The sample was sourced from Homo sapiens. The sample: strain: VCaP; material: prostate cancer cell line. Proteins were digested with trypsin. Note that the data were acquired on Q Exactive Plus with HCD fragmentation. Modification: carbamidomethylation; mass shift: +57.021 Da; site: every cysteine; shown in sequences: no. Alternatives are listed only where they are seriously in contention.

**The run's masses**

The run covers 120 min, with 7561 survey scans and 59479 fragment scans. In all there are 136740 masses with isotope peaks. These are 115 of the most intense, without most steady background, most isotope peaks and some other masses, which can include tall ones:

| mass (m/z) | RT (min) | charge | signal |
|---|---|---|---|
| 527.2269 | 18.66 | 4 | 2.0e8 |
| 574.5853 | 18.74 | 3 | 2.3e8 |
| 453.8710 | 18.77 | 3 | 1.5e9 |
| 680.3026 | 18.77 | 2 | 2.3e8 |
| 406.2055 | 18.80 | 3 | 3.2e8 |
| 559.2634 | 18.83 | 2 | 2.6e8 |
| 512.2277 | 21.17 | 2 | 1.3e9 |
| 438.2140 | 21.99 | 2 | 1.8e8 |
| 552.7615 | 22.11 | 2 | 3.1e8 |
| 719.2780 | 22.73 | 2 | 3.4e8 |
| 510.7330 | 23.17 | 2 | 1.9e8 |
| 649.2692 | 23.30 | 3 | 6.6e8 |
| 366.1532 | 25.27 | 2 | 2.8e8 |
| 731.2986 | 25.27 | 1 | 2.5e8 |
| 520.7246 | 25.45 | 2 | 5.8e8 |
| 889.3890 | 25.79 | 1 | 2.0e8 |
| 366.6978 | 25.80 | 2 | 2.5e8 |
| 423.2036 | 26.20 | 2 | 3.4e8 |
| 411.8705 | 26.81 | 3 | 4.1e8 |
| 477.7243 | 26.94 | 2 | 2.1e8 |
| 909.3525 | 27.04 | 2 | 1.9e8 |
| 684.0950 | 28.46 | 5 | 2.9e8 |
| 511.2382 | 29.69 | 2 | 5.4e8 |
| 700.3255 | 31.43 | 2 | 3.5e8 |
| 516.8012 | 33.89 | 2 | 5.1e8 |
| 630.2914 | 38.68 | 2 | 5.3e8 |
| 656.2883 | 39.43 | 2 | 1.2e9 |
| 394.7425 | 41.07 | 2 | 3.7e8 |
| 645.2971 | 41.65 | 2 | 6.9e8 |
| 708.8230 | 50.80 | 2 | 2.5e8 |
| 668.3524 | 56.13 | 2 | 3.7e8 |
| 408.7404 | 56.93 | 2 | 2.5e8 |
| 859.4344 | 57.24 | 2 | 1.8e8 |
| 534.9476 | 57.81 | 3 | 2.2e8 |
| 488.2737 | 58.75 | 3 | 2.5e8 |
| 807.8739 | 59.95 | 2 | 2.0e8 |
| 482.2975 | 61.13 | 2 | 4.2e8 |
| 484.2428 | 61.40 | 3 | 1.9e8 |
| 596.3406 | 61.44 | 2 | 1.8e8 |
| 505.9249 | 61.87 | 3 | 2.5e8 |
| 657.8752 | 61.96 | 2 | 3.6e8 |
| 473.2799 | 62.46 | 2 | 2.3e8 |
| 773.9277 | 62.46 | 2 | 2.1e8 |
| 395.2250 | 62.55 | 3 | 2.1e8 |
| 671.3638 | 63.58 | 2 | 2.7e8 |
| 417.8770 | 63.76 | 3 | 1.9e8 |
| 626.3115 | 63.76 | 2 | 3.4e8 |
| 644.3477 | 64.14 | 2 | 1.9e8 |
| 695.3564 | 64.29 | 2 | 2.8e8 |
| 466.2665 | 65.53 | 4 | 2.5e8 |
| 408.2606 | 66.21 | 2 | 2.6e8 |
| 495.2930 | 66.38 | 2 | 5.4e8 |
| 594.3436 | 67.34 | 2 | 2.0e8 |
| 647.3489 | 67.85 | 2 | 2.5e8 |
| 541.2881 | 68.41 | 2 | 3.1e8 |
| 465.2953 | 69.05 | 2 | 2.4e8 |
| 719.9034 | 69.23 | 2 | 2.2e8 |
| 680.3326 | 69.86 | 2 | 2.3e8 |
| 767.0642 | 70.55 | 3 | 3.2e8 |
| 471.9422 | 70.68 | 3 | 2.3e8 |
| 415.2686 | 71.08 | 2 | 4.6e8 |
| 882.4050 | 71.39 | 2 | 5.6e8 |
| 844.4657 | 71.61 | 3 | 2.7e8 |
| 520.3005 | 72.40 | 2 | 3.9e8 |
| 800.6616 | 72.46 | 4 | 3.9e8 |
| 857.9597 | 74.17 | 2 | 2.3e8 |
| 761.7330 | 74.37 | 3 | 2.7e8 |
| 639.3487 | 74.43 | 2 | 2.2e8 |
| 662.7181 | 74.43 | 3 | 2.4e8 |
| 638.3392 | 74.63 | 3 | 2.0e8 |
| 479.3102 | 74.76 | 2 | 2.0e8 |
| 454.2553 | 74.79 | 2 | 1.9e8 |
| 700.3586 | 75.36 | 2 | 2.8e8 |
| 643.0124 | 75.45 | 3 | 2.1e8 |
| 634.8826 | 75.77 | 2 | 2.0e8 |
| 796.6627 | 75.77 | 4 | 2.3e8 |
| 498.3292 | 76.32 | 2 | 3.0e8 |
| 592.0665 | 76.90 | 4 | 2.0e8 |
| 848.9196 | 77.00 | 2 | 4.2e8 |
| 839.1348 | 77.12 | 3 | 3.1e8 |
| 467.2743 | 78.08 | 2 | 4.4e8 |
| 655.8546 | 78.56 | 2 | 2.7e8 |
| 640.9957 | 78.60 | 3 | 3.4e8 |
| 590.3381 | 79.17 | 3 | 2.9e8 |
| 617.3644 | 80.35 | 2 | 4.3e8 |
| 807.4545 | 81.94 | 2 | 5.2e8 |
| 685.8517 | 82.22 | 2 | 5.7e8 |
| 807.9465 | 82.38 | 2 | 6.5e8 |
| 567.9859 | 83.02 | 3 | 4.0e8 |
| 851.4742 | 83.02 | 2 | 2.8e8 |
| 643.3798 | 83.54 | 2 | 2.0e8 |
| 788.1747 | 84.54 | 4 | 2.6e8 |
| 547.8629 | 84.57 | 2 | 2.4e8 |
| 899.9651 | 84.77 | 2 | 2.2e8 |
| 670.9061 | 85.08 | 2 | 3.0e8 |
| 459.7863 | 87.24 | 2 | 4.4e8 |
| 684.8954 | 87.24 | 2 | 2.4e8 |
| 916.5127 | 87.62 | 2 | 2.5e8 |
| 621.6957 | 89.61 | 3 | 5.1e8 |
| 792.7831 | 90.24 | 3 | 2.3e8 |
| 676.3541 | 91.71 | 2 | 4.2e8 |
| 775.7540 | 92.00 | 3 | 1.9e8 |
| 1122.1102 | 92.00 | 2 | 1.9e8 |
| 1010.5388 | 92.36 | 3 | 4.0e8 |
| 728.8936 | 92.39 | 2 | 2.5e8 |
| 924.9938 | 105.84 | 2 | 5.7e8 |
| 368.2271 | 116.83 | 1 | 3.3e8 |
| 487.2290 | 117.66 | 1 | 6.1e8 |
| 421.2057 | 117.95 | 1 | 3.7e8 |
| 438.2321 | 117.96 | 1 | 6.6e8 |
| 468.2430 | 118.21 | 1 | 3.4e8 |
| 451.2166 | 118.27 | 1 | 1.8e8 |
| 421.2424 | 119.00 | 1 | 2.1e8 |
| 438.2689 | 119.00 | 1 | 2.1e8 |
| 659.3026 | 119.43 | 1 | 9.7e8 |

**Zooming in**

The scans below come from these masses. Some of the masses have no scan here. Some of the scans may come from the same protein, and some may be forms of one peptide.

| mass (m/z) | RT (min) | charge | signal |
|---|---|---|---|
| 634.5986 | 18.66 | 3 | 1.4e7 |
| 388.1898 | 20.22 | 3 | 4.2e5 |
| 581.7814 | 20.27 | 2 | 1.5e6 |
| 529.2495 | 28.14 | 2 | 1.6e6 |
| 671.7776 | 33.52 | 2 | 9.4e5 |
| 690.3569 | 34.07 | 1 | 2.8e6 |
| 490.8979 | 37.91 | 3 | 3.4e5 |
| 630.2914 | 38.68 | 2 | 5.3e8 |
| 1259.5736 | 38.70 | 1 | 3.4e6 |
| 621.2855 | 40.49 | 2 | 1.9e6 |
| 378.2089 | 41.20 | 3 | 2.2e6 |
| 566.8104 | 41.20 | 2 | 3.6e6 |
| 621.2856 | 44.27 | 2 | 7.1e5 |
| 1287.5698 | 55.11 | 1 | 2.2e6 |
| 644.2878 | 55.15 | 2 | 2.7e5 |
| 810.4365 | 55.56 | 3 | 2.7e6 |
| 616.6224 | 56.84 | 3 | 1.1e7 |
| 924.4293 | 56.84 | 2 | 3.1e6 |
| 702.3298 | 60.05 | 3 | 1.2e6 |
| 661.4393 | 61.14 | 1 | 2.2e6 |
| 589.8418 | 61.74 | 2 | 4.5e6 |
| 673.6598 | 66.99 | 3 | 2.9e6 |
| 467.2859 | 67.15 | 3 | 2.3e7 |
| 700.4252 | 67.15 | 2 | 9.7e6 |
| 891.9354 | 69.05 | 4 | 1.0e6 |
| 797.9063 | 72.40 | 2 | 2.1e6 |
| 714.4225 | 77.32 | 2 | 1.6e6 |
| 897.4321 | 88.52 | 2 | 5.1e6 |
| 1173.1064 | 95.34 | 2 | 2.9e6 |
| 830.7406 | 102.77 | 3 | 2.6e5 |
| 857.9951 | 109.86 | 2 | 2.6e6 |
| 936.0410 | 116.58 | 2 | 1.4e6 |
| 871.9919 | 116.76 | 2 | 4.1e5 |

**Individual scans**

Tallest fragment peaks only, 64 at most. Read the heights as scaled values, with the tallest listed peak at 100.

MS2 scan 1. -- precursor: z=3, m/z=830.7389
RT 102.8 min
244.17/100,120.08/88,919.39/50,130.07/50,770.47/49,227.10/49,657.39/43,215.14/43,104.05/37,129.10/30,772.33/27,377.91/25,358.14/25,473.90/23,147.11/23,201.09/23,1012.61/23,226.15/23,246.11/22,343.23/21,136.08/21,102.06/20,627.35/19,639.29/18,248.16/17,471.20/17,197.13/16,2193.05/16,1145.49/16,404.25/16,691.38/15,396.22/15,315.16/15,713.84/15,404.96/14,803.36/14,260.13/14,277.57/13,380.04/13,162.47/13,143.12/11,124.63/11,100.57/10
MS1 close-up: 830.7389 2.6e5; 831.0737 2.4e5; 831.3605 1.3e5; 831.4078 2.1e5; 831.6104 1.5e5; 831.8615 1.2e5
Putative IDs:
* SHM(+15.99)VSVDFPEMMAEIISVQVPK (fairly confident)
Source protein: Androgen receptor (AR, P10275)
Assignments: 147.11 y1 +K | 244.17 y2 +P | 343.23 y3 +V | 657.39 y6 +SVQ | 770.47 y7 +I | 1012.61 y9 +EI | 471.20 b4 | 772.33 b7 +SVD | 919.39 b8 +F | 1145.49 b10 +PE | 129.10 y1-H2O | 226.15 y2-H2O | 639.29 b6-H2O | 197.13 internal VP | 201.09 internal AE | 227.10 internal PE | 315.16 internal SVQ | 358.14 internal PEM | 102.06 imm E | 104.05 imm M | 120.08 imm F

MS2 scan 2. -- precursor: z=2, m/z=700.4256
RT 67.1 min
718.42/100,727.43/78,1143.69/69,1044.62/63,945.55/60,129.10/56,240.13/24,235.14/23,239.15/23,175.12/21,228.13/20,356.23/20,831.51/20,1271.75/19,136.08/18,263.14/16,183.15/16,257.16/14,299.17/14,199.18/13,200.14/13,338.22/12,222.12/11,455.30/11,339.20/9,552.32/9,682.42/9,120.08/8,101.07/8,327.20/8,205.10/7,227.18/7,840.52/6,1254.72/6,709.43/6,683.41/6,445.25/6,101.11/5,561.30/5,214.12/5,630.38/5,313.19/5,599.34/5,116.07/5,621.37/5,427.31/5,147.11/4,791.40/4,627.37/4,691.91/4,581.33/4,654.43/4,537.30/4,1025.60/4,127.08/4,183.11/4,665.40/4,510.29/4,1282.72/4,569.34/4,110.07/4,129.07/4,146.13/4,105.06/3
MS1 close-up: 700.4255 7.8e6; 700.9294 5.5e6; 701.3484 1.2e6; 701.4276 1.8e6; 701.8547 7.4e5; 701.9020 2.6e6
Putative IDs:
* KQVVNIPSFIVR (confident)
Source protein: Small ribosomal subunit protein uS4 (RPS9, P46781)
Assignments: 175.12 y1 +R | 621.37 y5 | 718.42 y6 +P | 831.51 y7 +I | 945.55 y8 +N | 1044.62 y9 +V | 1143.69 y10 +V | 1271.75 y11 +Q | 257.16 b2 +KQ | 356.23 b3 +V | 455.30 b4 +V | 569.34 b5 +N | 682.42 b6 +I | 1254.72 y11-NH3 | 627.37 y11-H2O 2+ | 239.15 b2-H2O | 240.13 b2-NH3 | 338.22 b3-H2O | 339.20 b3-NH3 | 552.32 b5-NH3 | 665.40 b6-NH3 | 101.11 a1 | 427.31 a4 | 654.43 a6 | 691.91 parent-NH3 2+ | 200.14 internal QV-CO | 214.12 internal VN | 228.13 internal QV | 313.19 internal VVN | 327.20 internal QVV | 101.07 imm Q | 120.08 imm F
Looks chimeric with: YVINAIPPTLTAK/2 at m/z 700.91, with 147.11 y1 | 263.14 b2 | 561.30 b5 | 630.38 y6 | 727.43 y7 | 840.52 y8 | 1025.60 y10

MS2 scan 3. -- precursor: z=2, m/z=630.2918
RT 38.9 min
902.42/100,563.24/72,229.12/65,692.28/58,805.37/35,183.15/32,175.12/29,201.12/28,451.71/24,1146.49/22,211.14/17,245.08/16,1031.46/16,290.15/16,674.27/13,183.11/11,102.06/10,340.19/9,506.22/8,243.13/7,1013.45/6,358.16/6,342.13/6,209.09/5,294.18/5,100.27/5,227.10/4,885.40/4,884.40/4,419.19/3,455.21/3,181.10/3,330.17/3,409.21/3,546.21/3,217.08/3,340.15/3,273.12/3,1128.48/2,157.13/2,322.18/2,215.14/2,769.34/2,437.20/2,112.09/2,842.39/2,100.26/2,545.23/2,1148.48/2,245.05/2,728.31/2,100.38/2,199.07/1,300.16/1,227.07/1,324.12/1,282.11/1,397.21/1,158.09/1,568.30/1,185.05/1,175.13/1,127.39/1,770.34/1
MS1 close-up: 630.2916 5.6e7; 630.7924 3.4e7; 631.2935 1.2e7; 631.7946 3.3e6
Putative IDs:
* IDEPLEGSEDR (confident)
Source protein: Heterogeneous nuclear ribonucleoprotein K (HNRNPK, P61978)
Assignments: 175.12 y1 +R | 290.15 y2 +D | 419.19 y3 +E | 506.22 y4 +S | 563.24 y5 +G | 692.28 y6 +E | 805.37 y7 +L | 902.42 y8 +P | 451.71 y8 2+ | 1031.46 y9 +E | 1146.49 y10 +D | 229.12 b2 +ID | 358.16 b3 +E | 455.21 b4 +P | 568.30 b5 +L | 158.09 y1-NH3 | 273.12 y2-NH3 | 545.23 y5-H2O | 546.21 y5-NH3 | 674.27 y6-H2O | 885.40 y8-NH3 | 1013.45 y9-H2O | 1128.48 y10-H2O | 340.15 b3-H2O | 437.20 b4-H2O | 201.12 a2 | 330.17 a3 | 183.15 internal PL-CO | 199.07 internal SE-H2O | 209.09 internal EP-H2O | 211.14 internal PL | 215.14 internal LE-CO | 217.08 internal SE | 227.07 internal DE-H2O | 227.10 internal EP | 243.13 internal LE | 245.08 internal DE | 300.16 internal LEG | 322.18 internal EPL-H2O | 324.12 internal DEP-H2O | 340.19 internal EPL | 342.13 internal DEP | 397.21 internal PLEG | 102.06 imm E | 112.09 imm R-NH3

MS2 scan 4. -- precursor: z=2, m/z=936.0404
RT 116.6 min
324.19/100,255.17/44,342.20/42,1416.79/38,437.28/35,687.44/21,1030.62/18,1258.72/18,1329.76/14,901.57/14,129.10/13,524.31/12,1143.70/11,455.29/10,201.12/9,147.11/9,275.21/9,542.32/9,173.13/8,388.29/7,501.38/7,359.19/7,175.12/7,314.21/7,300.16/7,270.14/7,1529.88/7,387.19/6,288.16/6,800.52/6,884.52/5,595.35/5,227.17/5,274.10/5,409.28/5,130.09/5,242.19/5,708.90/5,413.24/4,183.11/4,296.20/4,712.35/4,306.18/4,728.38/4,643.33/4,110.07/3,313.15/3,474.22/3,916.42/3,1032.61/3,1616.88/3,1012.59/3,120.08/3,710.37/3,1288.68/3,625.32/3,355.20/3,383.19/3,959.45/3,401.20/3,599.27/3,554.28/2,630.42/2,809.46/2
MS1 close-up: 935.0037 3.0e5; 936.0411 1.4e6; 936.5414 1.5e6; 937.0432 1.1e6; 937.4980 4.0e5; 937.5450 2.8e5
Putative IDs:
* (+27.99)-ILSISADIETIGEILKK (fairly confident)
Source protein: Heterogeneous nuclear ribonucleoprotein K (HNRNPK, P61978)
Assignments: 147.11 y1 +K | 275.21 y2 +K | 388.29 y3 +L | 501.38 y4 +I | 630.42 y5 +E | 687.44 y6 +G | 800.52 y7 +I | 901.57 y8 +T | 1030.62 y9 +E | 1143.70 y10 +I | 1258.72 y11 +D | 1329.76 y12 +A | 1416.79 y13 +S | 708.90 y13 2+ | 1529.88 y14 +I | 255.17 b2 +(+27.99)-IL | 342.20 b3 +S | 455.29 b4 +I | 542.32 b5 +S | 728.38 b7 +AD | 129.10 y1-H2O | 130.09 y1-NH3 | 324.19 b3-H2O | 437.28 b4-H2O | 524.31 b5-H2O | 595.35 b6-H2O | 710.37 b7-H2O | 227.17 a2 | 314.21 a3 | 173.13 internal LS-CO | 183.11 internal LS-H2O | 201.12 internal LS | 242.19 internal LK | 270.14 internal SIS-H2O | 274.10 internal SAD | 288.16 internal SIS | 300.16 internal ADI | 359.19 internal SISA | 387.19 internal ISAD | 401.20 internal ETIG | 413.24 internal IGEI

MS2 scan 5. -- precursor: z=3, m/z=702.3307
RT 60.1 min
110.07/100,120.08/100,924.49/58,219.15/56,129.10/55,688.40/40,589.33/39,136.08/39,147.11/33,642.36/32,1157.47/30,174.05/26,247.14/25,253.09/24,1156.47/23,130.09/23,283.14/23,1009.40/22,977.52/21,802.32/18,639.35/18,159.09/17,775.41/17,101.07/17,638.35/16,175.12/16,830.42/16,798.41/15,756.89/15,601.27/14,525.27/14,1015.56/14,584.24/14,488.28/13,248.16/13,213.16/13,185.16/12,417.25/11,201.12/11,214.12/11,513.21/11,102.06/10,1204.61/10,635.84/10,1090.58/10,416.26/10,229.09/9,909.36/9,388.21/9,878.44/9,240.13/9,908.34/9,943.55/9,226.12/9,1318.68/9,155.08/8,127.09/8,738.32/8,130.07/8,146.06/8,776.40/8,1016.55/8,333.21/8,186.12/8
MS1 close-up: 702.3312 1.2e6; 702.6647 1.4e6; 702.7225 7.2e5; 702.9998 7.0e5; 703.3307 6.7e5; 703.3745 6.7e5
Putative IDs:
* HDM(+15.99)LAW(+31.99)VNDSLHLNYTK (fairly confident)
Source protein: Microtubule-associated protein RP/EB family member 3 (MAPRE3, Q9UPY8)
Assignments: 147.11 y1 +K | 248.16 y2 +T | 525.27 y4 +NY | 638.35 y5 +L | 775.41 y6 +H | 388.21 y6 2+ | 253.09 b2 +HD | 513.21 b4 +M(+15.99)L | 584.24 b5 +A | 802.32 b6 +W(+31.99) | 129.10 y1-H2O | 130.09 y1-NH3 | 738.32 b6-CH4SO | 110.07 imm H | 136.08 imm Y | 159.09 imm W

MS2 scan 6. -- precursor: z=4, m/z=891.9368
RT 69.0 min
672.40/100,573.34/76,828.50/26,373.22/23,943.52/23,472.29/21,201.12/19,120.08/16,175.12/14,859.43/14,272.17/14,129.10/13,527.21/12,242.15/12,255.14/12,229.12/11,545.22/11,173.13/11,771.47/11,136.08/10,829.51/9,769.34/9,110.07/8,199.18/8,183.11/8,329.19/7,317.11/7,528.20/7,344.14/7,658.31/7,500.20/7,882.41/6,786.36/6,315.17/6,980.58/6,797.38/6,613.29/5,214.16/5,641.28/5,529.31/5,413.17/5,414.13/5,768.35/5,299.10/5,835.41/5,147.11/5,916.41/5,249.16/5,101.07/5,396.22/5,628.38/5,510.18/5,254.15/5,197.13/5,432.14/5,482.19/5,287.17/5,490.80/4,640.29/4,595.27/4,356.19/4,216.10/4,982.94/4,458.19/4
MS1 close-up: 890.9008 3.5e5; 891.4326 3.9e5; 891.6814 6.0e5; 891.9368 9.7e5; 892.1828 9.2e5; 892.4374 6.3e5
Putative IDs:
* LDDNSIQLFGPGIQPHHCDLTNM(+15.99)DGVVTVTPR isolated at M+2 (leaning)
* LDDNSIQLFGPGIQPHHCDLTN(+0.98)M(+15.99)DGVVTVTPR isolated at M+1 (doubtful)
Deamidation and a 13C precursor both add about 1 Da.
Source protein: Afadin (AFDN, P55196)
Assignments, assuming the first: 175.12 y1 +R | 272.17 y2 +P | 373.22 y3 +T | 472.29 y4 +V | 573.34 y5 +T | 287.17 y5 2+ | 672.40 y6 +V | 771.47 y7 +V | 828.50 y8 +G | 943.52 y9 +D | 229.12 b2 +LD | 344.14 b3 +D | 458.19 b4 +N | 545.22 b5 +S | 658.31 b6 +I | 786.36 b7 +Q | 255.14 y2-NH3 | 356.19 y3-NH3 | 527.21 b5-H2O | 528.20 b5-NH3 | 640.29 b6-H2O | 768.35 b7-H2O | 201.12 a2 | 214.16 internal IQ-CO | 216.10 internal TN | 242.15 internal IQ | 299.10 internal DNS-H2O | 315.17 internal NSI | 317.11 internal DNS | 396.22 internal PGIQ | 432.14 internal DDNS | 101.07 imm Q | 110.07 imm H | 120.08 imm F

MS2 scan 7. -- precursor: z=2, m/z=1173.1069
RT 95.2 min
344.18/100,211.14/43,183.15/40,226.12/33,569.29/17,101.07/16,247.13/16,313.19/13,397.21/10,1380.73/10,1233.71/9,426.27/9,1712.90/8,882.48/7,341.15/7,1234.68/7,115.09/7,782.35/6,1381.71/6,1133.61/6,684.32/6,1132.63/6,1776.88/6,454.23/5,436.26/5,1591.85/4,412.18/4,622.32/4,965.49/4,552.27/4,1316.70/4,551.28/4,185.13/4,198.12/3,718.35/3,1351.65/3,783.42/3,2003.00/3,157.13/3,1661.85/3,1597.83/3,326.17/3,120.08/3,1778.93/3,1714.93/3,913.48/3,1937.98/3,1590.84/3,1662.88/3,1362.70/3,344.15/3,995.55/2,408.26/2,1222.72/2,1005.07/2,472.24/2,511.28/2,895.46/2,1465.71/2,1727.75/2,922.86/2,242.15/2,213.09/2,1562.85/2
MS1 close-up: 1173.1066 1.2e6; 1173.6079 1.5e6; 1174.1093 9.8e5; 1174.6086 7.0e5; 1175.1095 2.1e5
Putative IDs:
* ALQLLDEVLHTM(+15.99)PIADPQPLD (confident)
Source protein: Mothers against decapentaplegic homolog 4 (SMAD4, Q13485)
Assignments: 247.13 y2 +LD | 344.18 y3 +P | 472.24 y4 +Q | 569.29 y5 +P | 684.32 y6 +D | 965.49 y9 +PIA | 185.13 b2 +AL | 313.19 b3 +Q | 426.27 b4 +L | 783.42 b7 +LDE | 882.48 b8 +V | 1132.63 b10 +LH | 1233.71 b11 +T | 1380.73 b12 +M(+15.99) | 1590.84 b14 +PI | 326.17 y3-H2O | 454.23 y4-H2O | 551.28 y5-H2O | 552.27 y5-NH3 | 408.26 b4-H2O | 1362.70 b12-H2O | 157.13 a2 | 1562.85 a14 | 183.15 internal PI-CO | 198.12 internal PQ-CO | 211.14 internal PI | 213.09 internal DP | 226.12 internal PQ | 242.15 internal LQ | 341.15 internal DPQ | 344.15 internal DEV | 397.21 internal PIAD | 412.18 internal ADPQ | 436.26 internal PQPL | 622.32 internal PIADPQ | 101.07 imm Q | 1591.85 b14 13C

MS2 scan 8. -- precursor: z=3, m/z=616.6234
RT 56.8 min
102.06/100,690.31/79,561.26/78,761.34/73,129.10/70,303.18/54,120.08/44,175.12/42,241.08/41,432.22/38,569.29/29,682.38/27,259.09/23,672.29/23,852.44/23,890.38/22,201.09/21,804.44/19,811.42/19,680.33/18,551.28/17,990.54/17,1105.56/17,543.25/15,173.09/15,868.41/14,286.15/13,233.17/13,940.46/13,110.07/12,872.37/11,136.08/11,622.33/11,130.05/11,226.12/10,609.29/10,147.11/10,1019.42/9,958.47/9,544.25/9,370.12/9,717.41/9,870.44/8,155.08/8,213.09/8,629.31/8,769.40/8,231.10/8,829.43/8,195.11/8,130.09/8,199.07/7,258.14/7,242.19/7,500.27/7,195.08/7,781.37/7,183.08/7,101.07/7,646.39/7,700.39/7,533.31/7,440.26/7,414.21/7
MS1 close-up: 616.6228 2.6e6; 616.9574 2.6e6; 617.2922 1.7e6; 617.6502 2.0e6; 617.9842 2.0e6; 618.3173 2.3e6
Putative IDs:
* ESLKELEEEAEEEQR (confident)
Source protein: Phosducin-like protein 3 (PDCL3, Q9H2J4)
Assignments: 175.12 y1 +R | 303.18 y2 +Q | 432.22 y3 +E | 561.26 y4 +E | 690.31 y5 +E | 761.34 y6 +A | 890.38 y7 +E | 1019.42 y8 +E | 700.39 b6 | 829.43 b7 +E | 958.47 b8 +E | 286.15 y2-NH3 | 414.21 y3-H2O | 543.25 y4-H2O | 672.29 y5-H2O | 872.37 y7-H2O | 199.07 b2-H2O | 569.29 b5-H2O | 682.38 b6-H2O | 811.42 b7-H2O | 940.46 b8-H2O | 102.06 a1 | 173.09 internal EA-CO | 183.08 internal EA-H2O | 201.09 internal EA | 231.10 internal EE-CO | 241.08 internal EE-H2O | 242.19 internal LK | 258.14 internal KE | 259.09 internal EE | 500.27 internal KELE | 101.07 imm Q

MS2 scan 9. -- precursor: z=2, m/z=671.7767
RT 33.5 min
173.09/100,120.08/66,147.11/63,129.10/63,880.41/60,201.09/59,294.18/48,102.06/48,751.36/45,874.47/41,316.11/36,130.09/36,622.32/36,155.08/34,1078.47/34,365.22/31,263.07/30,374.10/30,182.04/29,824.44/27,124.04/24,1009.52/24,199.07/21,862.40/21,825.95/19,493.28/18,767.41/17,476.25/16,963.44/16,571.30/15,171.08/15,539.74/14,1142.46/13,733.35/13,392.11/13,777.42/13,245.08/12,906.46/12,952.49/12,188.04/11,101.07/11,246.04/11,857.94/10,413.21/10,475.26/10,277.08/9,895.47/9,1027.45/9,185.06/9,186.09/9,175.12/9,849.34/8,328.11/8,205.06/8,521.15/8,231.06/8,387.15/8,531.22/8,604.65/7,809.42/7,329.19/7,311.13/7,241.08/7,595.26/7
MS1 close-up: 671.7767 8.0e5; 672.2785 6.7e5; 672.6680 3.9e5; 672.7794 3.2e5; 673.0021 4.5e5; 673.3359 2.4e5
Putative IDs:
* AEDM(+15.99)EEEQAFK (confident)
Source protein: Heterogeneous nuclear ribonucleoprotein K (HNRNPK, P61978)
Assignments: 147.11 y1 +K | 294.18 y2 +F | 365.22 y3 +A | 493.28 y4 +Q | 622.32 y5 +E | 751.36 y6 +E | 880.41 y7 +E | 1142.46 y9 +DM(+15.99) | 201.09 b2 +AE | 316.11 b3 +D | 129.10 y1-H2O | 130.09 y1-NH3 | 475.26 y4-H2O | 476.25 y4-NH3 | 733.35 y6-H2O | 862.40 y7-H2O | 963.44 y8-CH4SO | 1078.47 y9-CH4SO | 173.09 a2 | 245.08 internal ED | 263.07 internal DM(+15.99) | 277.08 internal M(+15.99)E | 374.10 internal EDM(+15.99)-H2O | 387.15 internal EEQ | 392.11 internal EDM(+15.99) | 521.15 internal EDM(+15.99)E | 101.07 imm Q | 102.06 imm E | 120.08 imm F

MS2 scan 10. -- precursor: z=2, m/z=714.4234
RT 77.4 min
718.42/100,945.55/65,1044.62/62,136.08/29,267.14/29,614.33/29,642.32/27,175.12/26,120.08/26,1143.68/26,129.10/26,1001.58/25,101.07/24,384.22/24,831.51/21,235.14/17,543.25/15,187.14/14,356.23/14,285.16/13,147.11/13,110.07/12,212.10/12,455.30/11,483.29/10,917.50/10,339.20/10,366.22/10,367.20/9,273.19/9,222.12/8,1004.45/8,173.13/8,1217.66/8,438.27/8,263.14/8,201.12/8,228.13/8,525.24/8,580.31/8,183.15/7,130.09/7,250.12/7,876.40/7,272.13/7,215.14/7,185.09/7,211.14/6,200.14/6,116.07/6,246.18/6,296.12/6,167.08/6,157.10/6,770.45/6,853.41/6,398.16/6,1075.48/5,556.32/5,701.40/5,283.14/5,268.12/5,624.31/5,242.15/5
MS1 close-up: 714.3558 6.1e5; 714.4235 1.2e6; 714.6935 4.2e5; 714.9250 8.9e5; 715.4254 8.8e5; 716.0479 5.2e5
Against scan 2, the neutral mass is about 28.00 Da heavier. Recurring here: scan 2's y1, y6, y7, y8, y9 and y10. Moved by the same mass: scan 2's b2 to 285.16, b3 to 384.22, b4 to 483.29.
Putative IDs:
* (+27.99)-KQVVNIPSFIVR (leaning)
* K(+27.99)QVVNIPSFIVR (doubtful)
The doubt is over which residue is modified.
Source protein: Small ribosomal subunit protein uS4 (RPS9, P46781), if the peptide is right
Assignments, assuming the first: 175.12 y1 +R | 718.42 y6 | 831.51 y7 +I | 945.55 y8 +N | 1044.62 y9 +V | 1143.68 y10 +V | 157.10 b1 +(+27.99)-K | 285.16 b2 +Q | 384.22 b3 +V | 483.29 b4 +V | 701.40 y6-NH3 | 267.14 b2-H2O | 366.22 b3-H2O | 367.20 b3-NH3 | 580.31 b5-NH3 | 129.10 a1 | 356.23 a3 | 455.30 a4 | 167.08 internal PS-H2O | 183.15 internal IP-CO | 185.09 internal PS | 200.14 internal QV-CO | 211.14 internal IP | 228.13 internal QV | 101.07 imm Q | 120.08 imm F

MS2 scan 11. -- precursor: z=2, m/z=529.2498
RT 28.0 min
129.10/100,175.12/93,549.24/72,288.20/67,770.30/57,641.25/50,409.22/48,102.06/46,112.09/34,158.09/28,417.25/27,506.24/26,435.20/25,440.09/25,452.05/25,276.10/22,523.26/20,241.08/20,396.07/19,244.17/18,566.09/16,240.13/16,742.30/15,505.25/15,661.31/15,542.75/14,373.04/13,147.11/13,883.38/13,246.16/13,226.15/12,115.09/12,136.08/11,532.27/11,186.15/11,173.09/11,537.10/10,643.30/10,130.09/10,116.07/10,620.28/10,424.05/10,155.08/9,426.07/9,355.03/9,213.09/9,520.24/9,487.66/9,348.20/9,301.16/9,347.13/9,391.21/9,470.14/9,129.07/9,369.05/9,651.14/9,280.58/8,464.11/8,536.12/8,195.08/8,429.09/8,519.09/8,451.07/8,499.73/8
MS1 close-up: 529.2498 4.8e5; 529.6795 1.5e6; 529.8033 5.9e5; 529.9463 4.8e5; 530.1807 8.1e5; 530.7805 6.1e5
Putative IDs:
* (-17.03)-QEREDELR (confident)
Source protein: CLK4-associating serine/arginine rich protein (CLASRP, Q8N2M8)
Assignments: 175.12 y1 +R | 288.20 y2 +L | 417.25 y3 +E | 532.27 y4 +D | 661.31 y5 +E | 241.08 b2 +(-17.03)-QE | 641.25 b5 +RED | 770.30 b6 +E | 883.38 b7 +L | 158.09 y1-NH3 | 643.30 y5-H2O | 213.09 a2 | 742.30 a6 | 520.24 parent-H2O 2+ | 102.06 imm E | 112.09 imm R-NH3

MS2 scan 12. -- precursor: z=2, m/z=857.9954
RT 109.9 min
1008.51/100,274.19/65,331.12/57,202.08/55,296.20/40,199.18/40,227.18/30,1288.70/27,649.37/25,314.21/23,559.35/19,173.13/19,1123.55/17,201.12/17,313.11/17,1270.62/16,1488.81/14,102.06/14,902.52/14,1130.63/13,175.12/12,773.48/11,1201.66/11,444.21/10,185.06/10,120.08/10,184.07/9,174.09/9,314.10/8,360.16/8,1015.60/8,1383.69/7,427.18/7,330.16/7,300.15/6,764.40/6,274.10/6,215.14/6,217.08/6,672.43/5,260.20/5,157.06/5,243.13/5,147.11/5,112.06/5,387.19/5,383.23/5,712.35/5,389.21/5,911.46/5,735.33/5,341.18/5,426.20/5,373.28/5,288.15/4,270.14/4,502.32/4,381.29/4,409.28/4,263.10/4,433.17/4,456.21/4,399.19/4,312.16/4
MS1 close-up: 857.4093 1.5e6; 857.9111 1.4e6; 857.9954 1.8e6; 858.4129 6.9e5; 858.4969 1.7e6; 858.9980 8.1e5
Putative IDs:
* ILSISADIETIGEILK (confident)
Source protein: Heterogeneous nuclear ribonucleoprotein K (HNRNPK, P61978)
Assignments: 147.11 y1 +K | 260.20 y2 +L | 373.28 y3 +I | 502.32 y4 +E | 559.35 y5 +G | 672.43 y6 +I | 773.48 y7 +T | 902.52 y8 +E | 1015.60 y9 +I | 1130.63 y10 +D | 1201.66 y11 +A | 1288.70 y12 +S | 1488.81 y14 +SI | 227.18 b2 +IL | 314.21 b3 +S | 296.20 b3-H2O | 409.28 b4-H2O | 199.18 a2 | 270.14 internal SIS-H2O | 274.10 internal SAD | 288.15 internal SIS | 300.15 internal ADI | 387.19 internal ISAD | 102.06 imm E
Looks chimeric with: NSELFDPFDLFDVR/2 at m/z 857.41, with 175.12 y1 | 202.08 b2 | 274.19 y2 | 331.12 b3 | 389.21 y3 | 444.21 b4 | 649.37 y5 | 764.40 y6 | 911.46 y7 | 1008.51 y8 | 1123.55 y9 | 1270.62 y10 | 1383.69 y11

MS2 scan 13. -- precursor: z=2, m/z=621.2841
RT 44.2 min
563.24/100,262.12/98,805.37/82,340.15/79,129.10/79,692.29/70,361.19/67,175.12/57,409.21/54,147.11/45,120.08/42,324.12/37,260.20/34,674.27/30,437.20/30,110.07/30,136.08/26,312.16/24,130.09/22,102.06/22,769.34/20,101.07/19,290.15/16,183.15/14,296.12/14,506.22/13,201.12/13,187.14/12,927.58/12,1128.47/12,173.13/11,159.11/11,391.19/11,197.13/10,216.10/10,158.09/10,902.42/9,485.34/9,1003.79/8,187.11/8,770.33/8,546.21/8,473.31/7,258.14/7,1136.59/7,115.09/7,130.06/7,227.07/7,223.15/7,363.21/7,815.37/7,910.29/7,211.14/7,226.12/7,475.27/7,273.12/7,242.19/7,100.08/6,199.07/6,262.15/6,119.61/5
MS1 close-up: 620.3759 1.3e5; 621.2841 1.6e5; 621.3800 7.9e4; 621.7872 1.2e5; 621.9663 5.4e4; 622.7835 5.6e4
Relative to scan 3, the neutral mass is about 18.02 Da lighter. Recurring here: that scan's y1, y2, y4, y5, y6, y7 and y8. Shifted by that mass: scan 3's b3 to 340.15, b4 to 437.20, y10 to 1128.47.
Putative IDs:
* ID(-18.01)EPLEGSEDR (leaning)
* IDE(-18.01)PLEGSEDR (doubtful)
The doubt is over which residue is modified.
Source protein: Heterogeneous nuclear ribonucleoprotein K (HNRNPK, P61978)
Assignments, assuming the first: 175.12 y1 +R | 290.15 y2 +D | 506.22 y4 +SE | 563.24 y5 +G | 692.29 y6 +E | 805.37 y7 +L | 902.42 y8 +P | 1128.47 y10 +D(-18.01)E | 340.15 b3 +ID(-18.01)E | 437.20 b4 +P | 158.09 y1-NH3 | 273.12 y2-NH3 | 546.21 y5-NH3 | 674.27 y6-H2O | 312.16 a3 | 409.21 a4 | 324.12 internal D(-18.01)EP | 102.06 imm E

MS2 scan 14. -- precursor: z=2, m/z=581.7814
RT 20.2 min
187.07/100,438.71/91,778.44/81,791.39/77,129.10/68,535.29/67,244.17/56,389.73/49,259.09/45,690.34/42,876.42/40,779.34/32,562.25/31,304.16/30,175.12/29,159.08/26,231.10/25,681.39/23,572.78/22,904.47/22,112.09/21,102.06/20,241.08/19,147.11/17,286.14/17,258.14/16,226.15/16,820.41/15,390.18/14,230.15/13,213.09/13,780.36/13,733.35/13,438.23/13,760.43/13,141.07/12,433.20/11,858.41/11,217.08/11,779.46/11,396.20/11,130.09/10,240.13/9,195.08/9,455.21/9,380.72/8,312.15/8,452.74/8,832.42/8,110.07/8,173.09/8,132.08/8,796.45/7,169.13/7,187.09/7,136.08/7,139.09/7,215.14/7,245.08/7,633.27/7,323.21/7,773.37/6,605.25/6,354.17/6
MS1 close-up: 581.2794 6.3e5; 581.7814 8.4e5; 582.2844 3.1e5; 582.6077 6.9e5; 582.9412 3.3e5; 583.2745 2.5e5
Putative IDs:
* EEITKEEER (confident)
Source protein: RNA-binding protein 26 (RBM26, Q5T8P6)
Assignments: 175.12 y1 +R | 304.16 y2 +E | 433.20 y3 +E | 562.25 y4 +E | 690.34 y5 +K | 791.39 y6 +T | 396.20 y6 2+ | 904.47 y7 +I | 452.74 y7 2+ | 259.09 b2 +EE | 773.37 y6-H2O | 241.08 b2-H2O | 354.17 b3-H2O | 455.21 b4-H2O | 102.06 a1 | 231.10 a2 | 572.78 parent-H2O 2+ | 112.09 imm R-NH3

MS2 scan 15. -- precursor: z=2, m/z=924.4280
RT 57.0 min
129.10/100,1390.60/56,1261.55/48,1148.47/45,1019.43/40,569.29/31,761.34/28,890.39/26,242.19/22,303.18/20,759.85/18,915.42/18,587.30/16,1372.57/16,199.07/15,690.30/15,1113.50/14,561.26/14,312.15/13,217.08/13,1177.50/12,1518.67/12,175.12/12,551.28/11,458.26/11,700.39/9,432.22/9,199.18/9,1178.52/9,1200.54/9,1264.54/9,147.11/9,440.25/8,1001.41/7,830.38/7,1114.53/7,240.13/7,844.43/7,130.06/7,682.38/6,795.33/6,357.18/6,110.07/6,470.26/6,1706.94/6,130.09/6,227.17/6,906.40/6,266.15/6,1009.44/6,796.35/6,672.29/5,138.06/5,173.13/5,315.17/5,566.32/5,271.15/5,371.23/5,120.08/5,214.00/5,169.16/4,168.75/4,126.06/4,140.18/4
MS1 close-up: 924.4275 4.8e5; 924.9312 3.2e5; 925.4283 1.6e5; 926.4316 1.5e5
The same neutral mass as scan 8, at another charge and at about the same time. Recurring here: that scan's y1, y2, y3, y4, y5, y6, y7 and y8.
Putative IDs:
* ESLKELEEEAEEEQR (confident)
Source protein: Phosducin-like protein 3 (PDCL3, Q9H2J4)
Assignments: 175.12 y1 +R | 303.18 y2 +Q | 432.22 y3 +E | 561.26 y4 +E | 690.30 y5 +E | 761.34 y6 +A | 890.39 y7 +E | 1019.43 y8 +E | 1148.47 y9 +E | 1261.55 y10 +L | 1390.60 y11 +E | 759.85 y12 2+ +K | 217.08 b2 +ES | 458.26 b4 +LK | 587.30 b5 +E | 700.39 b6 +L | 672.29 y5-H2O | 199.07 b2-H2O | 312.15 b3-H2O | 440.25 b4-H2O | 569.29 b5-H2O | 682.38 b6-H2O | 915.42 parent-H2O 2+ | 242.19 internal LK | 371.23 internal LKE

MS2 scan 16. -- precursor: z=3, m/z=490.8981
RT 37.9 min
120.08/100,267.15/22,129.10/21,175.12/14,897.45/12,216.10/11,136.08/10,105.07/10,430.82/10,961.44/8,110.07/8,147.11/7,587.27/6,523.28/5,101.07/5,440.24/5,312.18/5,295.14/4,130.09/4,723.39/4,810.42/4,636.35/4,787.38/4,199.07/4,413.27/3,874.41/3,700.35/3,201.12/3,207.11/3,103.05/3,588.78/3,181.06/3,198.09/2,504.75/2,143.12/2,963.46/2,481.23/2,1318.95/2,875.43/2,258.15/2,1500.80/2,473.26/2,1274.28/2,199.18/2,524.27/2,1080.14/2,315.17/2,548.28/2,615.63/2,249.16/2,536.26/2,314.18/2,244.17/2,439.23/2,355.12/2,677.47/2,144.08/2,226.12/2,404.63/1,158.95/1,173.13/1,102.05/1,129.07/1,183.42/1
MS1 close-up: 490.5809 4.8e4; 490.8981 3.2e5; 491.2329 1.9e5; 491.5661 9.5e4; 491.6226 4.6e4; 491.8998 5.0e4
Putative IDs:
* FFSQSSSLM(+15.99)QHR (confident)
Source protein: Zinc finger protein 773 (ZNF773, Q6PK81)
Assignments: 175.12 y1 +R | 312.18 y2 +H | 440.24 y3 +Q | 587.27 y4 +M(+15.99) | 700.35 y5 +L | 787.38 y6 +S | 874.41 y7 +S | 961.44 y8 +S | 481.23 y8 2+ | 588.78 y10 2+ +SQ | 295.14 b2 +FF | 523.28 y4-CH4SO | 723.39 y6-CH4SO | 810.42 y7-CH4SO | 897.45 y8-CH4SO | 536.26 y9-H2O 2+ | 267.15 a2 | 173.13 internal SL-CO | 198.09 internal SQ-H2O | 201.12 internal SL | 216.10 internal SQ | 101.07 imm Q | 110.07 imm H | 120.08 imm F

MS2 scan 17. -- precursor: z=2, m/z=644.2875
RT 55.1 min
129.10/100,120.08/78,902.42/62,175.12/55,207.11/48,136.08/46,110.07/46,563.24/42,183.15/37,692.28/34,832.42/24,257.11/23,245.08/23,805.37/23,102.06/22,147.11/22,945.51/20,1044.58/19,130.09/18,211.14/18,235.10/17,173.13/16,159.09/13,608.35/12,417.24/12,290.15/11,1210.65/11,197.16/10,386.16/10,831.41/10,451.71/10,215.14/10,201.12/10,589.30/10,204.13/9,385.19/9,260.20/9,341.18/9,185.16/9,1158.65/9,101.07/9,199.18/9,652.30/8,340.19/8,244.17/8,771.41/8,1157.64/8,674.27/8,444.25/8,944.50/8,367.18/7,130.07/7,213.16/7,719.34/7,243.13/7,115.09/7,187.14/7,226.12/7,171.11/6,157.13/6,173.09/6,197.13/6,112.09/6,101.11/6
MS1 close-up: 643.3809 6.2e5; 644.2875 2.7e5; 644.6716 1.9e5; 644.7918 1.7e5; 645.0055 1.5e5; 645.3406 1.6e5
Relative to scan 3, this peptide measures about 27.99 Da heavier. The peaks in common include that scan's y1, y2, y5, y6, y7, y8 and y8 2+. Moved by the same mass: scan 3's b2 to 257.11, b3 to 386.16.
Putative IDs:
* (+27.99)-IDEPLEGSEDR (fairly confident)
Source protein: Heterogeneous nuclear ribonucleoprotein K (HNRNPK, P61978)
Assignments: 175.12 y1 +R | 290.15 y2 +D | 563.24 y5 +GSE | 692.28 y6 +E | 805.37 y7 +L | 902.42 y8 +P | 451.71 y8 2+ | 257.11 b2 +(+27.99)-ID | 386.16 b3 +E | 674.27 y6-H2O | 340.19 internal EPL | 102.06 imm E | 112.09 imm R-NH3

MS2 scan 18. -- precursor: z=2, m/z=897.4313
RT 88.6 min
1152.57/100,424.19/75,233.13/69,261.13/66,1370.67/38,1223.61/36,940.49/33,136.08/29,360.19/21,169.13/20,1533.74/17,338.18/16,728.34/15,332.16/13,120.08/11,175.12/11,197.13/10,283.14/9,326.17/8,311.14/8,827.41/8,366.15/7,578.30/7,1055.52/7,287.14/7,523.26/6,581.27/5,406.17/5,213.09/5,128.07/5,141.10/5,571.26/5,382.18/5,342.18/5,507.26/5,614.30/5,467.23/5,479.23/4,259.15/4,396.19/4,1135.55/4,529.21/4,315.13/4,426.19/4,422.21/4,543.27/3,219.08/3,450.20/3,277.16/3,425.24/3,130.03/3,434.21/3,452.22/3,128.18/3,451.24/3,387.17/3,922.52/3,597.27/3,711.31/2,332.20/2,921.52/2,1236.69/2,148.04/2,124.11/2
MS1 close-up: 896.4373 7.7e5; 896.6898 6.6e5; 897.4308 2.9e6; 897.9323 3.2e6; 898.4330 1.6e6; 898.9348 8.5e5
Putative IDs:
* M(+15.99)LYFAPDLVFNEYR (confident)
Source protein: Androgen receptor (AR, P10275)
Assignments: 175.12 y1 +R | 338.18 y2 +Y | 467.23 y3 +E | 581.27 y4 +N | 728.34 y5 +F | 827.41 y6 +V | 940.49 y7 +L | 1055.52 y8 +D | 1152.57 y9 +P | 1223.61 y10 +A | 1370.67 y11 +F | 1533.74 y12 +Y | 261.13 b2 +M(+15.99)L | 424.19 b3 +Y | 571.26 b4 +F | 450.20 y3-NH3 | 711.31 y5-NH3 | 1135.55 y9-NH3 | 197.13 b2-CH4SO | 360.19 b3-CH4SO | 406.17 b3-H2O | 507.26 b4-CH4SO | 578.30 b5-CH4SO | 233.13 a2 | 396.19 a3 | 543.27 a4 | 213.09 internal PD | 277.16 internal LY | 283.14 internal YF-CO | 311.14 internal YF | 326.17 internal PDL | 382.18 internal YFA | 425.24 internal PDLV | 479.23 internal YFAP | 120.08 imm F | 136.08 imm Y

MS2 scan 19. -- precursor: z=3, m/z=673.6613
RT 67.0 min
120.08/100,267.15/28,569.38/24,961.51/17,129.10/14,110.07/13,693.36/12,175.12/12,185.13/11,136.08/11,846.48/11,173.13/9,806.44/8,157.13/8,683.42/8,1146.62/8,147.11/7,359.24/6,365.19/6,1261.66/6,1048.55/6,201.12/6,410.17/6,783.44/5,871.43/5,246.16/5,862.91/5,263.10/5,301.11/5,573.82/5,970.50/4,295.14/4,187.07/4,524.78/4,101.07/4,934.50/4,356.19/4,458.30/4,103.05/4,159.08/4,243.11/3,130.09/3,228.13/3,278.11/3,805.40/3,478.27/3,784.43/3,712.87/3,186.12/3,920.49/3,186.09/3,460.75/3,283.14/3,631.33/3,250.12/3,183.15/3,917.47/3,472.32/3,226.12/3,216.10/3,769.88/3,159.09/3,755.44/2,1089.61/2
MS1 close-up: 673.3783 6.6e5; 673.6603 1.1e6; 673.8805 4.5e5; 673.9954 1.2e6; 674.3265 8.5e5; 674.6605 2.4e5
Putative IDs:
* FFDANYDGKDYNPLLAR (confident)
Source protein: Microtubule-associated protein RP/EB family member 3 (MAPRE3, Q9UPY8)
Assignments: 175.12 y1 +R | 246.16 y2 +A | 359.24 y3 +L | 472.32 y4 +L | 569.38 y5 +P | 683.42 y6 +N | 846.48 y7 +Y | 961.51 y8 +D | 1089.61 y9 +K | 1146.62 y10 +G | 573.82 y10 2+ | 1261.66 y11 +D | 631.33 y11 2+ | 712.87 y12 2+ +Y | 769.88 y13 2+ +N | 805.40 y14 2+ +A | 862.91 y15 2+ +D | 295.14 b2 +FF | 410.17 b3 +D | 267.15 a2 | 157.13 internal LA-CO | 159.08 internal DA-CO | 185.13 internal LA | 186.09 internal AN | 186.12 internal GK | 187.07 internal DA | 250.12 internal NY-CO | 263.10 internal FD | 278.11 internal NY | 301.11 internal DAN | 120.08 imm F | 136.08 imm Y

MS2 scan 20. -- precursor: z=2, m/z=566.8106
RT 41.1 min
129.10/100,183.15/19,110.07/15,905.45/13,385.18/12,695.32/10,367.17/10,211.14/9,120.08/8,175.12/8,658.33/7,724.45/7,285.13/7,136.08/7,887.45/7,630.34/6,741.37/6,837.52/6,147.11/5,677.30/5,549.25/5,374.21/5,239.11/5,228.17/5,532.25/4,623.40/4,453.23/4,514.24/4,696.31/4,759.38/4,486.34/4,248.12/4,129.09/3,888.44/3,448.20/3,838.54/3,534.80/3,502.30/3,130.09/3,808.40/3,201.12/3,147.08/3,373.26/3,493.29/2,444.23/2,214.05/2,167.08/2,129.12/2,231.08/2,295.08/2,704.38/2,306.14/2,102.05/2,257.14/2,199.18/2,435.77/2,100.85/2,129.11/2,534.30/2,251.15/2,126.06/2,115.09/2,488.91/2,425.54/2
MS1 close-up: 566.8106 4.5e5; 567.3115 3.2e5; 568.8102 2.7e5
Putative IDs:
* VKPIYFHTQ (confident)
Source protein: Androgen receptor (AR, P10275)
Assignments: 147.08 y1 +Q | 248.12 y2 +T | 385.18 y3 +H | 532.25 y4 +F | 695.32 y5 +Y | 808.40 y6 +I | 905.45 y7 +P | 453.23 y7 2+ | 228.17 b2 +VK | 367.17 y3-H2O | 514.24 y4-H2O | 677.30 y5-H2O | 444.23 y7-H2O 2+ | 211.14 b2-NH3 | 374.21 internal PIY | 448.20 internal YFH | 502.30 internal KPIY | 549.25 internal YFHT | 658.33 internal PIYFH | 759.38 internal PIYFHT | 110.07 imm H | 120.08 imm F | 136.08 imm Y

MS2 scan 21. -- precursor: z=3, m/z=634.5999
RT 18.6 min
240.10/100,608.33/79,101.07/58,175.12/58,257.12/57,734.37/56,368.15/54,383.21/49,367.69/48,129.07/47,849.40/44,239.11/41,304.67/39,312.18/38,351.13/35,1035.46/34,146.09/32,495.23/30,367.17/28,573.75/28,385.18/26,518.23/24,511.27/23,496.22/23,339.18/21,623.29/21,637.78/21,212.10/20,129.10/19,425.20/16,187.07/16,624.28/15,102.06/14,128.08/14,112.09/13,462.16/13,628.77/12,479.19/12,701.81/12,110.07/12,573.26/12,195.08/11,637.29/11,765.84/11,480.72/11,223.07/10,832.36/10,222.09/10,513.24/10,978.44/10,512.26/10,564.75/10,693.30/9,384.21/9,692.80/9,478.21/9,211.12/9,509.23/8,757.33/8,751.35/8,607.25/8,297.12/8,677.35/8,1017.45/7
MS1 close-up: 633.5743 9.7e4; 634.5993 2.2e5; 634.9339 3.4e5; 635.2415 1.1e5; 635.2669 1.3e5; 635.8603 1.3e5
Putative IDs:
* QQQQQQGEDGS(+79.97)PQAHR (confident)
Source protein: Androgen receptor (AR, P10275)
Assignments: 175.12 y1 +R | 312.18 y2 +H | 383.21 y3 +A | 511.27 y4 +Q | 608.33 y5 +P | 304.67 y5 2+ | 257.12 b2 +QQ | 385.18 b3 +Q | 513.24 b4 +Q | 677.35 y6-H3PO4 | 339.18 y6-H3PO4 2+ | 734.37 y7-H3PO4 | 367.69 y7-H3PO4 2+ | 849.40 y8-H3PO4 | 425.20 y8-H3PO4 2+ | 978.44 y9-H3PO4 | 1035.46 y10-H3PO4 | 518.23 y10-H3PO4 2+ | 239.11 b2-H2O | 240.10 b2-NH3 | 367.17 b3-H2O | 368.15 b3-NH3 | 495.23 b4-H2O | 496.22 b4-NH3 | 623.29 b5-H2O | 751.35 b6-H2O | 101.07 a1 | 187.07 internal GE | 102.06 imm E | 110.07 imm H | 112.09 imm R-NH3

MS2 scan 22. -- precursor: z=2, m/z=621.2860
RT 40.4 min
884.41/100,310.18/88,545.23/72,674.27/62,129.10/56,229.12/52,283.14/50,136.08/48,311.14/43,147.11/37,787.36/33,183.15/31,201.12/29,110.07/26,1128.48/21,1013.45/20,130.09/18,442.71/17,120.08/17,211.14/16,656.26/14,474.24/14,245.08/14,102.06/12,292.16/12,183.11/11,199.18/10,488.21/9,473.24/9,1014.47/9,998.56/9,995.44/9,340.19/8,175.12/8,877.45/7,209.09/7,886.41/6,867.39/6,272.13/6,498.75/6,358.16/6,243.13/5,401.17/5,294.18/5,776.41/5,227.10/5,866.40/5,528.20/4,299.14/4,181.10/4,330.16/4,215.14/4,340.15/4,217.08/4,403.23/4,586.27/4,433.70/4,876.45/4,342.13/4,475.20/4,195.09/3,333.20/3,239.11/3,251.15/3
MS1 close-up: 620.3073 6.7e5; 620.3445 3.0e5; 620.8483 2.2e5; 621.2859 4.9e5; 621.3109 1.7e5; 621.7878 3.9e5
Relative to scan 3, this peptide measures about 18.01 Da lighter. Recurring here: scan 3's b2, b3 and y1. Shifted by that mass: that scan's y2 to 272.13, y3 to 401.17, y4 to 488.21, y5 to 545.23, y6 to 674.27.
Putative IDs:
* IDEPLEGSED(-18.01)R (fairly confident)
Source protein: Heterogeneous nuclear ribonucleoprotein K (HNRNPK, P61978)
Assignments: 175.12 y1 +R | 272.13 y2 +D(-18.01) | 401.17 y3 +E | 488.21 y4 +S | 545.23 y5 +G | 674.27 y6 +E | 787.36 y7 +L | 884.41 y8 +P | 442.71 y8 2+ | 1013.45 y9 +E | 1128.48 y10 +D | 229.12 b2 +ID | 358.16 b3 +E | 528.20 y5-NH3 | 656.26 y6-H2O | 866.40 y8-H2O | 867.39 y8-NH3 | 433.70 y8-H2O 2+ | 995.44 y9-H2O | 340.15 b3-H2O | 201.12 a2 | 330.16 a3 | 183.15 internal PL-CO | 209.09 internal EP-H2O | 211.14 internal PL | 215.14 internal LE-CO | 217.08 internal SE | 227.10 internal EP | 243.13 internal LE | 245.08 internal DE | 340.19 internal EPL | 342.13 internal DEP | 102.06 imm E

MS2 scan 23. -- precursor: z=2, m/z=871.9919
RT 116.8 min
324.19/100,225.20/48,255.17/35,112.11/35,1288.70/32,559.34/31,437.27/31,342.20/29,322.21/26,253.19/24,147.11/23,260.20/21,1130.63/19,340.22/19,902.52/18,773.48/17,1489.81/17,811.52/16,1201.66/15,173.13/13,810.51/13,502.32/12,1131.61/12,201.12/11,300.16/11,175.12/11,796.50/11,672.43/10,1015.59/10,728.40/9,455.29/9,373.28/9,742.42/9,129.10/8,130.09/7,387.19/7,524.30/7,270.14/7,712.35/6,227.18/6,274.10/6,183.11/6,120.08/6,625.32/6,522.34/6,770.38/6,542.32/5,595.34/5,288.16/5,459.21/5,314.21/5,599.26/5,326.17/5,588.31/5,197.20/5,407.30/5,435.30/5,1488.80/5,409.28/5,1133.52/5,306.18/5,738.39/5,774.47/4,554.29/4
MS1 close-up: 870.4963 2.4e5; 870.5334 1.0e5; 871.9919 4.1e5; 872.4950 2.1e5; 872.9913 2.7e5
Relative to scan 12, this peptide measures about 27.99 Da heavier. The peaks in common include scan 12's y6, y7, y8, y9, y10, y11, y12 and y14. Shifted by that mass: scan 12's b2 to 255.17, b3 to 342.20.
Putative IDs:
* (+27.99)-ILSISADIETIGEILK (fairly confident)
Source protein: Heterogeneous nuclear ribonucleoprotein K (HNRNPK, P61978)
Assignments: 147.11 y1 +K | 260.20 y2 +L | 373.28 y3 +I | 502.32 y4 +E | 559.34 y5 +G | 672.43 y6 +I | 773.48 y7 +T | 902.52 y8 +E | 1015.59 y9 +I | 1130.63 y10 +D | 1201.66 y11 +A | 1288.70 y12 +S | 1488.80 y14 +SI | 255.17 b2 +(+27.99)-IL | 342.20 b3 +S | 455.29 b4 +I | 542.32 b5 +S | 728.40 b7 +AD | 129.10 y1-H2O | 130.09 y1-NH3 | 324.19 b3-H2O | 437.27 b4-H2O | 524.30 b5-H2O | 595.34 b6-H2O | 227.18 a2 | 314.21 a3 | 173.13 internal LS-CO | 183.11 internal LS-H2O | 201.12 internal LS | 270.14 internal SIS-H2O | 274.10 internal SAD | 288.16 internal SIS | 300.16 internal ADI | 387.19 internal ISAD | 459.21 internal DIET

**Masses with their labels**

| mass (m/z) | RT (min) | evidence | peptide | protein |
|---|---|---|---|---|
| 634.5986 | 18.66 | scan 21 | QQQQQQGEDGS(+79.97)PQAHR | AR |
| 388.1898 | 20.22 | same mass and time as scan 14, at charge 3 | EEITKEEER | RBM26 |
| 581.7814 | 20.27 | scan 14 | EEITKEEER | RBM26 |
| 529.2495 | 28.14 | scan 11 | (-17.03)-QEREDELR | CLASRP |
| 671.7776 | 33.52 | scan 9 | AEDM(+15.99)EEEQAFK | HNRNPK |
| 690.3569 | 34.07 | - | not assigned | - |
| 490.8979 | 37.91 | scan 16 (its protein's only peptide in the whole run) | FFSQSSSLM(+15.99)QHR | ZNF773 (rests on one peptide) |
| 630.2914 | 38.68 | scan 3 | IDEPLEGSEDR | HNRNPK |
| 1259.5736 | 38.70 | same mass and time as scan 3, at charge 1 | IDEPLEGSEDR | HNRNPK |
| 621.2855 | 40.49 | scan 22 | IDEPLEGSED(-18.01)R | HNRNPK |
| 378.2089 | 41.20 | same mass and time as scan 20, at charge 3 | VKPIYFHTQ | AR |
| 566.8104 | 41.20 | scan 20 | VKPIYFHTQ | AR |
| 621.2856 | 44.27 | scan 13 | ID(-18.01)EPLEGSEDR (site uncertain) | HNRNPK |
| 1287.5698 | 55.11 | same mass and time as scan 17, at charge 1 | (+27.99)-IDEPLEGSEDR | HNRNPK |
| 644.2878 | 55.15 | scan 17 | (+27.99)-IDEPLEGSEDR | HNRNPK |
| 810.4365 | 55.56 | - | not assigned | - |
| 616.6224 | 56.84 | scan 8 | ESLKELEEEAEEEQR | PDCL3 |
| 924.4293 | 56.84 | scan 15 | ESLKELEEEAEEEQR | PDCL3 |
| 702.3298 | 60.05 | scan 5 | HDM(+15.99)LAW(+31.99)VNDSLHLNYTK | MAPRE3 |
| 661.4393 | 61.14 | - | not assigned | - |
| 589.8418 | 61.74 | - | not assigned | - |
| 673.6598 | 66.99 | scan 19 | FFDANYDGKDYNPLLAR | MAPRE3 |
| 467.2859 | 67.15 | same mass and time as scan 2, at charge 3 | KQVVNIPSFIVR | RPS9 |
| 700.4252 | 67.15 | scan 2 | KQVVNIPSFIVR | RPS9 |
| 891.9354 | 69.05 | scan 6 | LDDNSIQLFGPGIQPHHCDLTNM(+15.99)DGVVTVTPR isolated at M+2 (uncertain) | AFDN |
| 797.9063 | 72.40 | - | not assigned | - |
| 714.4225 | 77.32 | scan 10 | (+27.99)-KQVVNIPSFIVR (uncertain) | RPS9, if the peptide is right |
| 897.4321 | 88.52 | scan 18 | M(+15.99)LYFAPDLVFNEYR | AR |
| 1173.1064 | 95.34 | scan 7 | ALQLLDEVLHTM(+15.99)PIADPQPLD | SMAD4 |
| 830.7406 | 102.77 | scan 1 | SHM(+15.99)VSVDFPEMMAEIISVQVPK | AR |
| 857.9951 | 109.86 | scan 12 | ILSISADIETIGEILK | HNRNPK |
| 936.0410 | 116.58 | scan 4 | (+27.99)-ILSISADIETIGEILKK | HNRNPK |
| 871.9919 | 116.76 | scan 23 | (+27.99)-ILSISADIETIGEILK | HNRNPK |

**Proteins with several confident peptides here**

- Scans 1, 18, 20 and 21: 4 peptides of Androgen receptor (AR, P10275). These scans cover residues 86-101, 762-775, 885-906 and 912-920 of its 920 residues.
- Scans 3, 4, 9, 12, 13, 17, 22 and 23: 4 peptides of Heterogeneous nuclear ribonucleoprotein K (HNRNPK, P61978). These scans cover residues 24-34, 87-103 and 423-433 of its 463 residues.
- Scans 5 and 19: 2 peptides of Microtubule-associated protein RP/EB family member 3 (MAPRE3, Q9UPY8). These scans cover residues 18-34 and 114-130 of its 281 residues.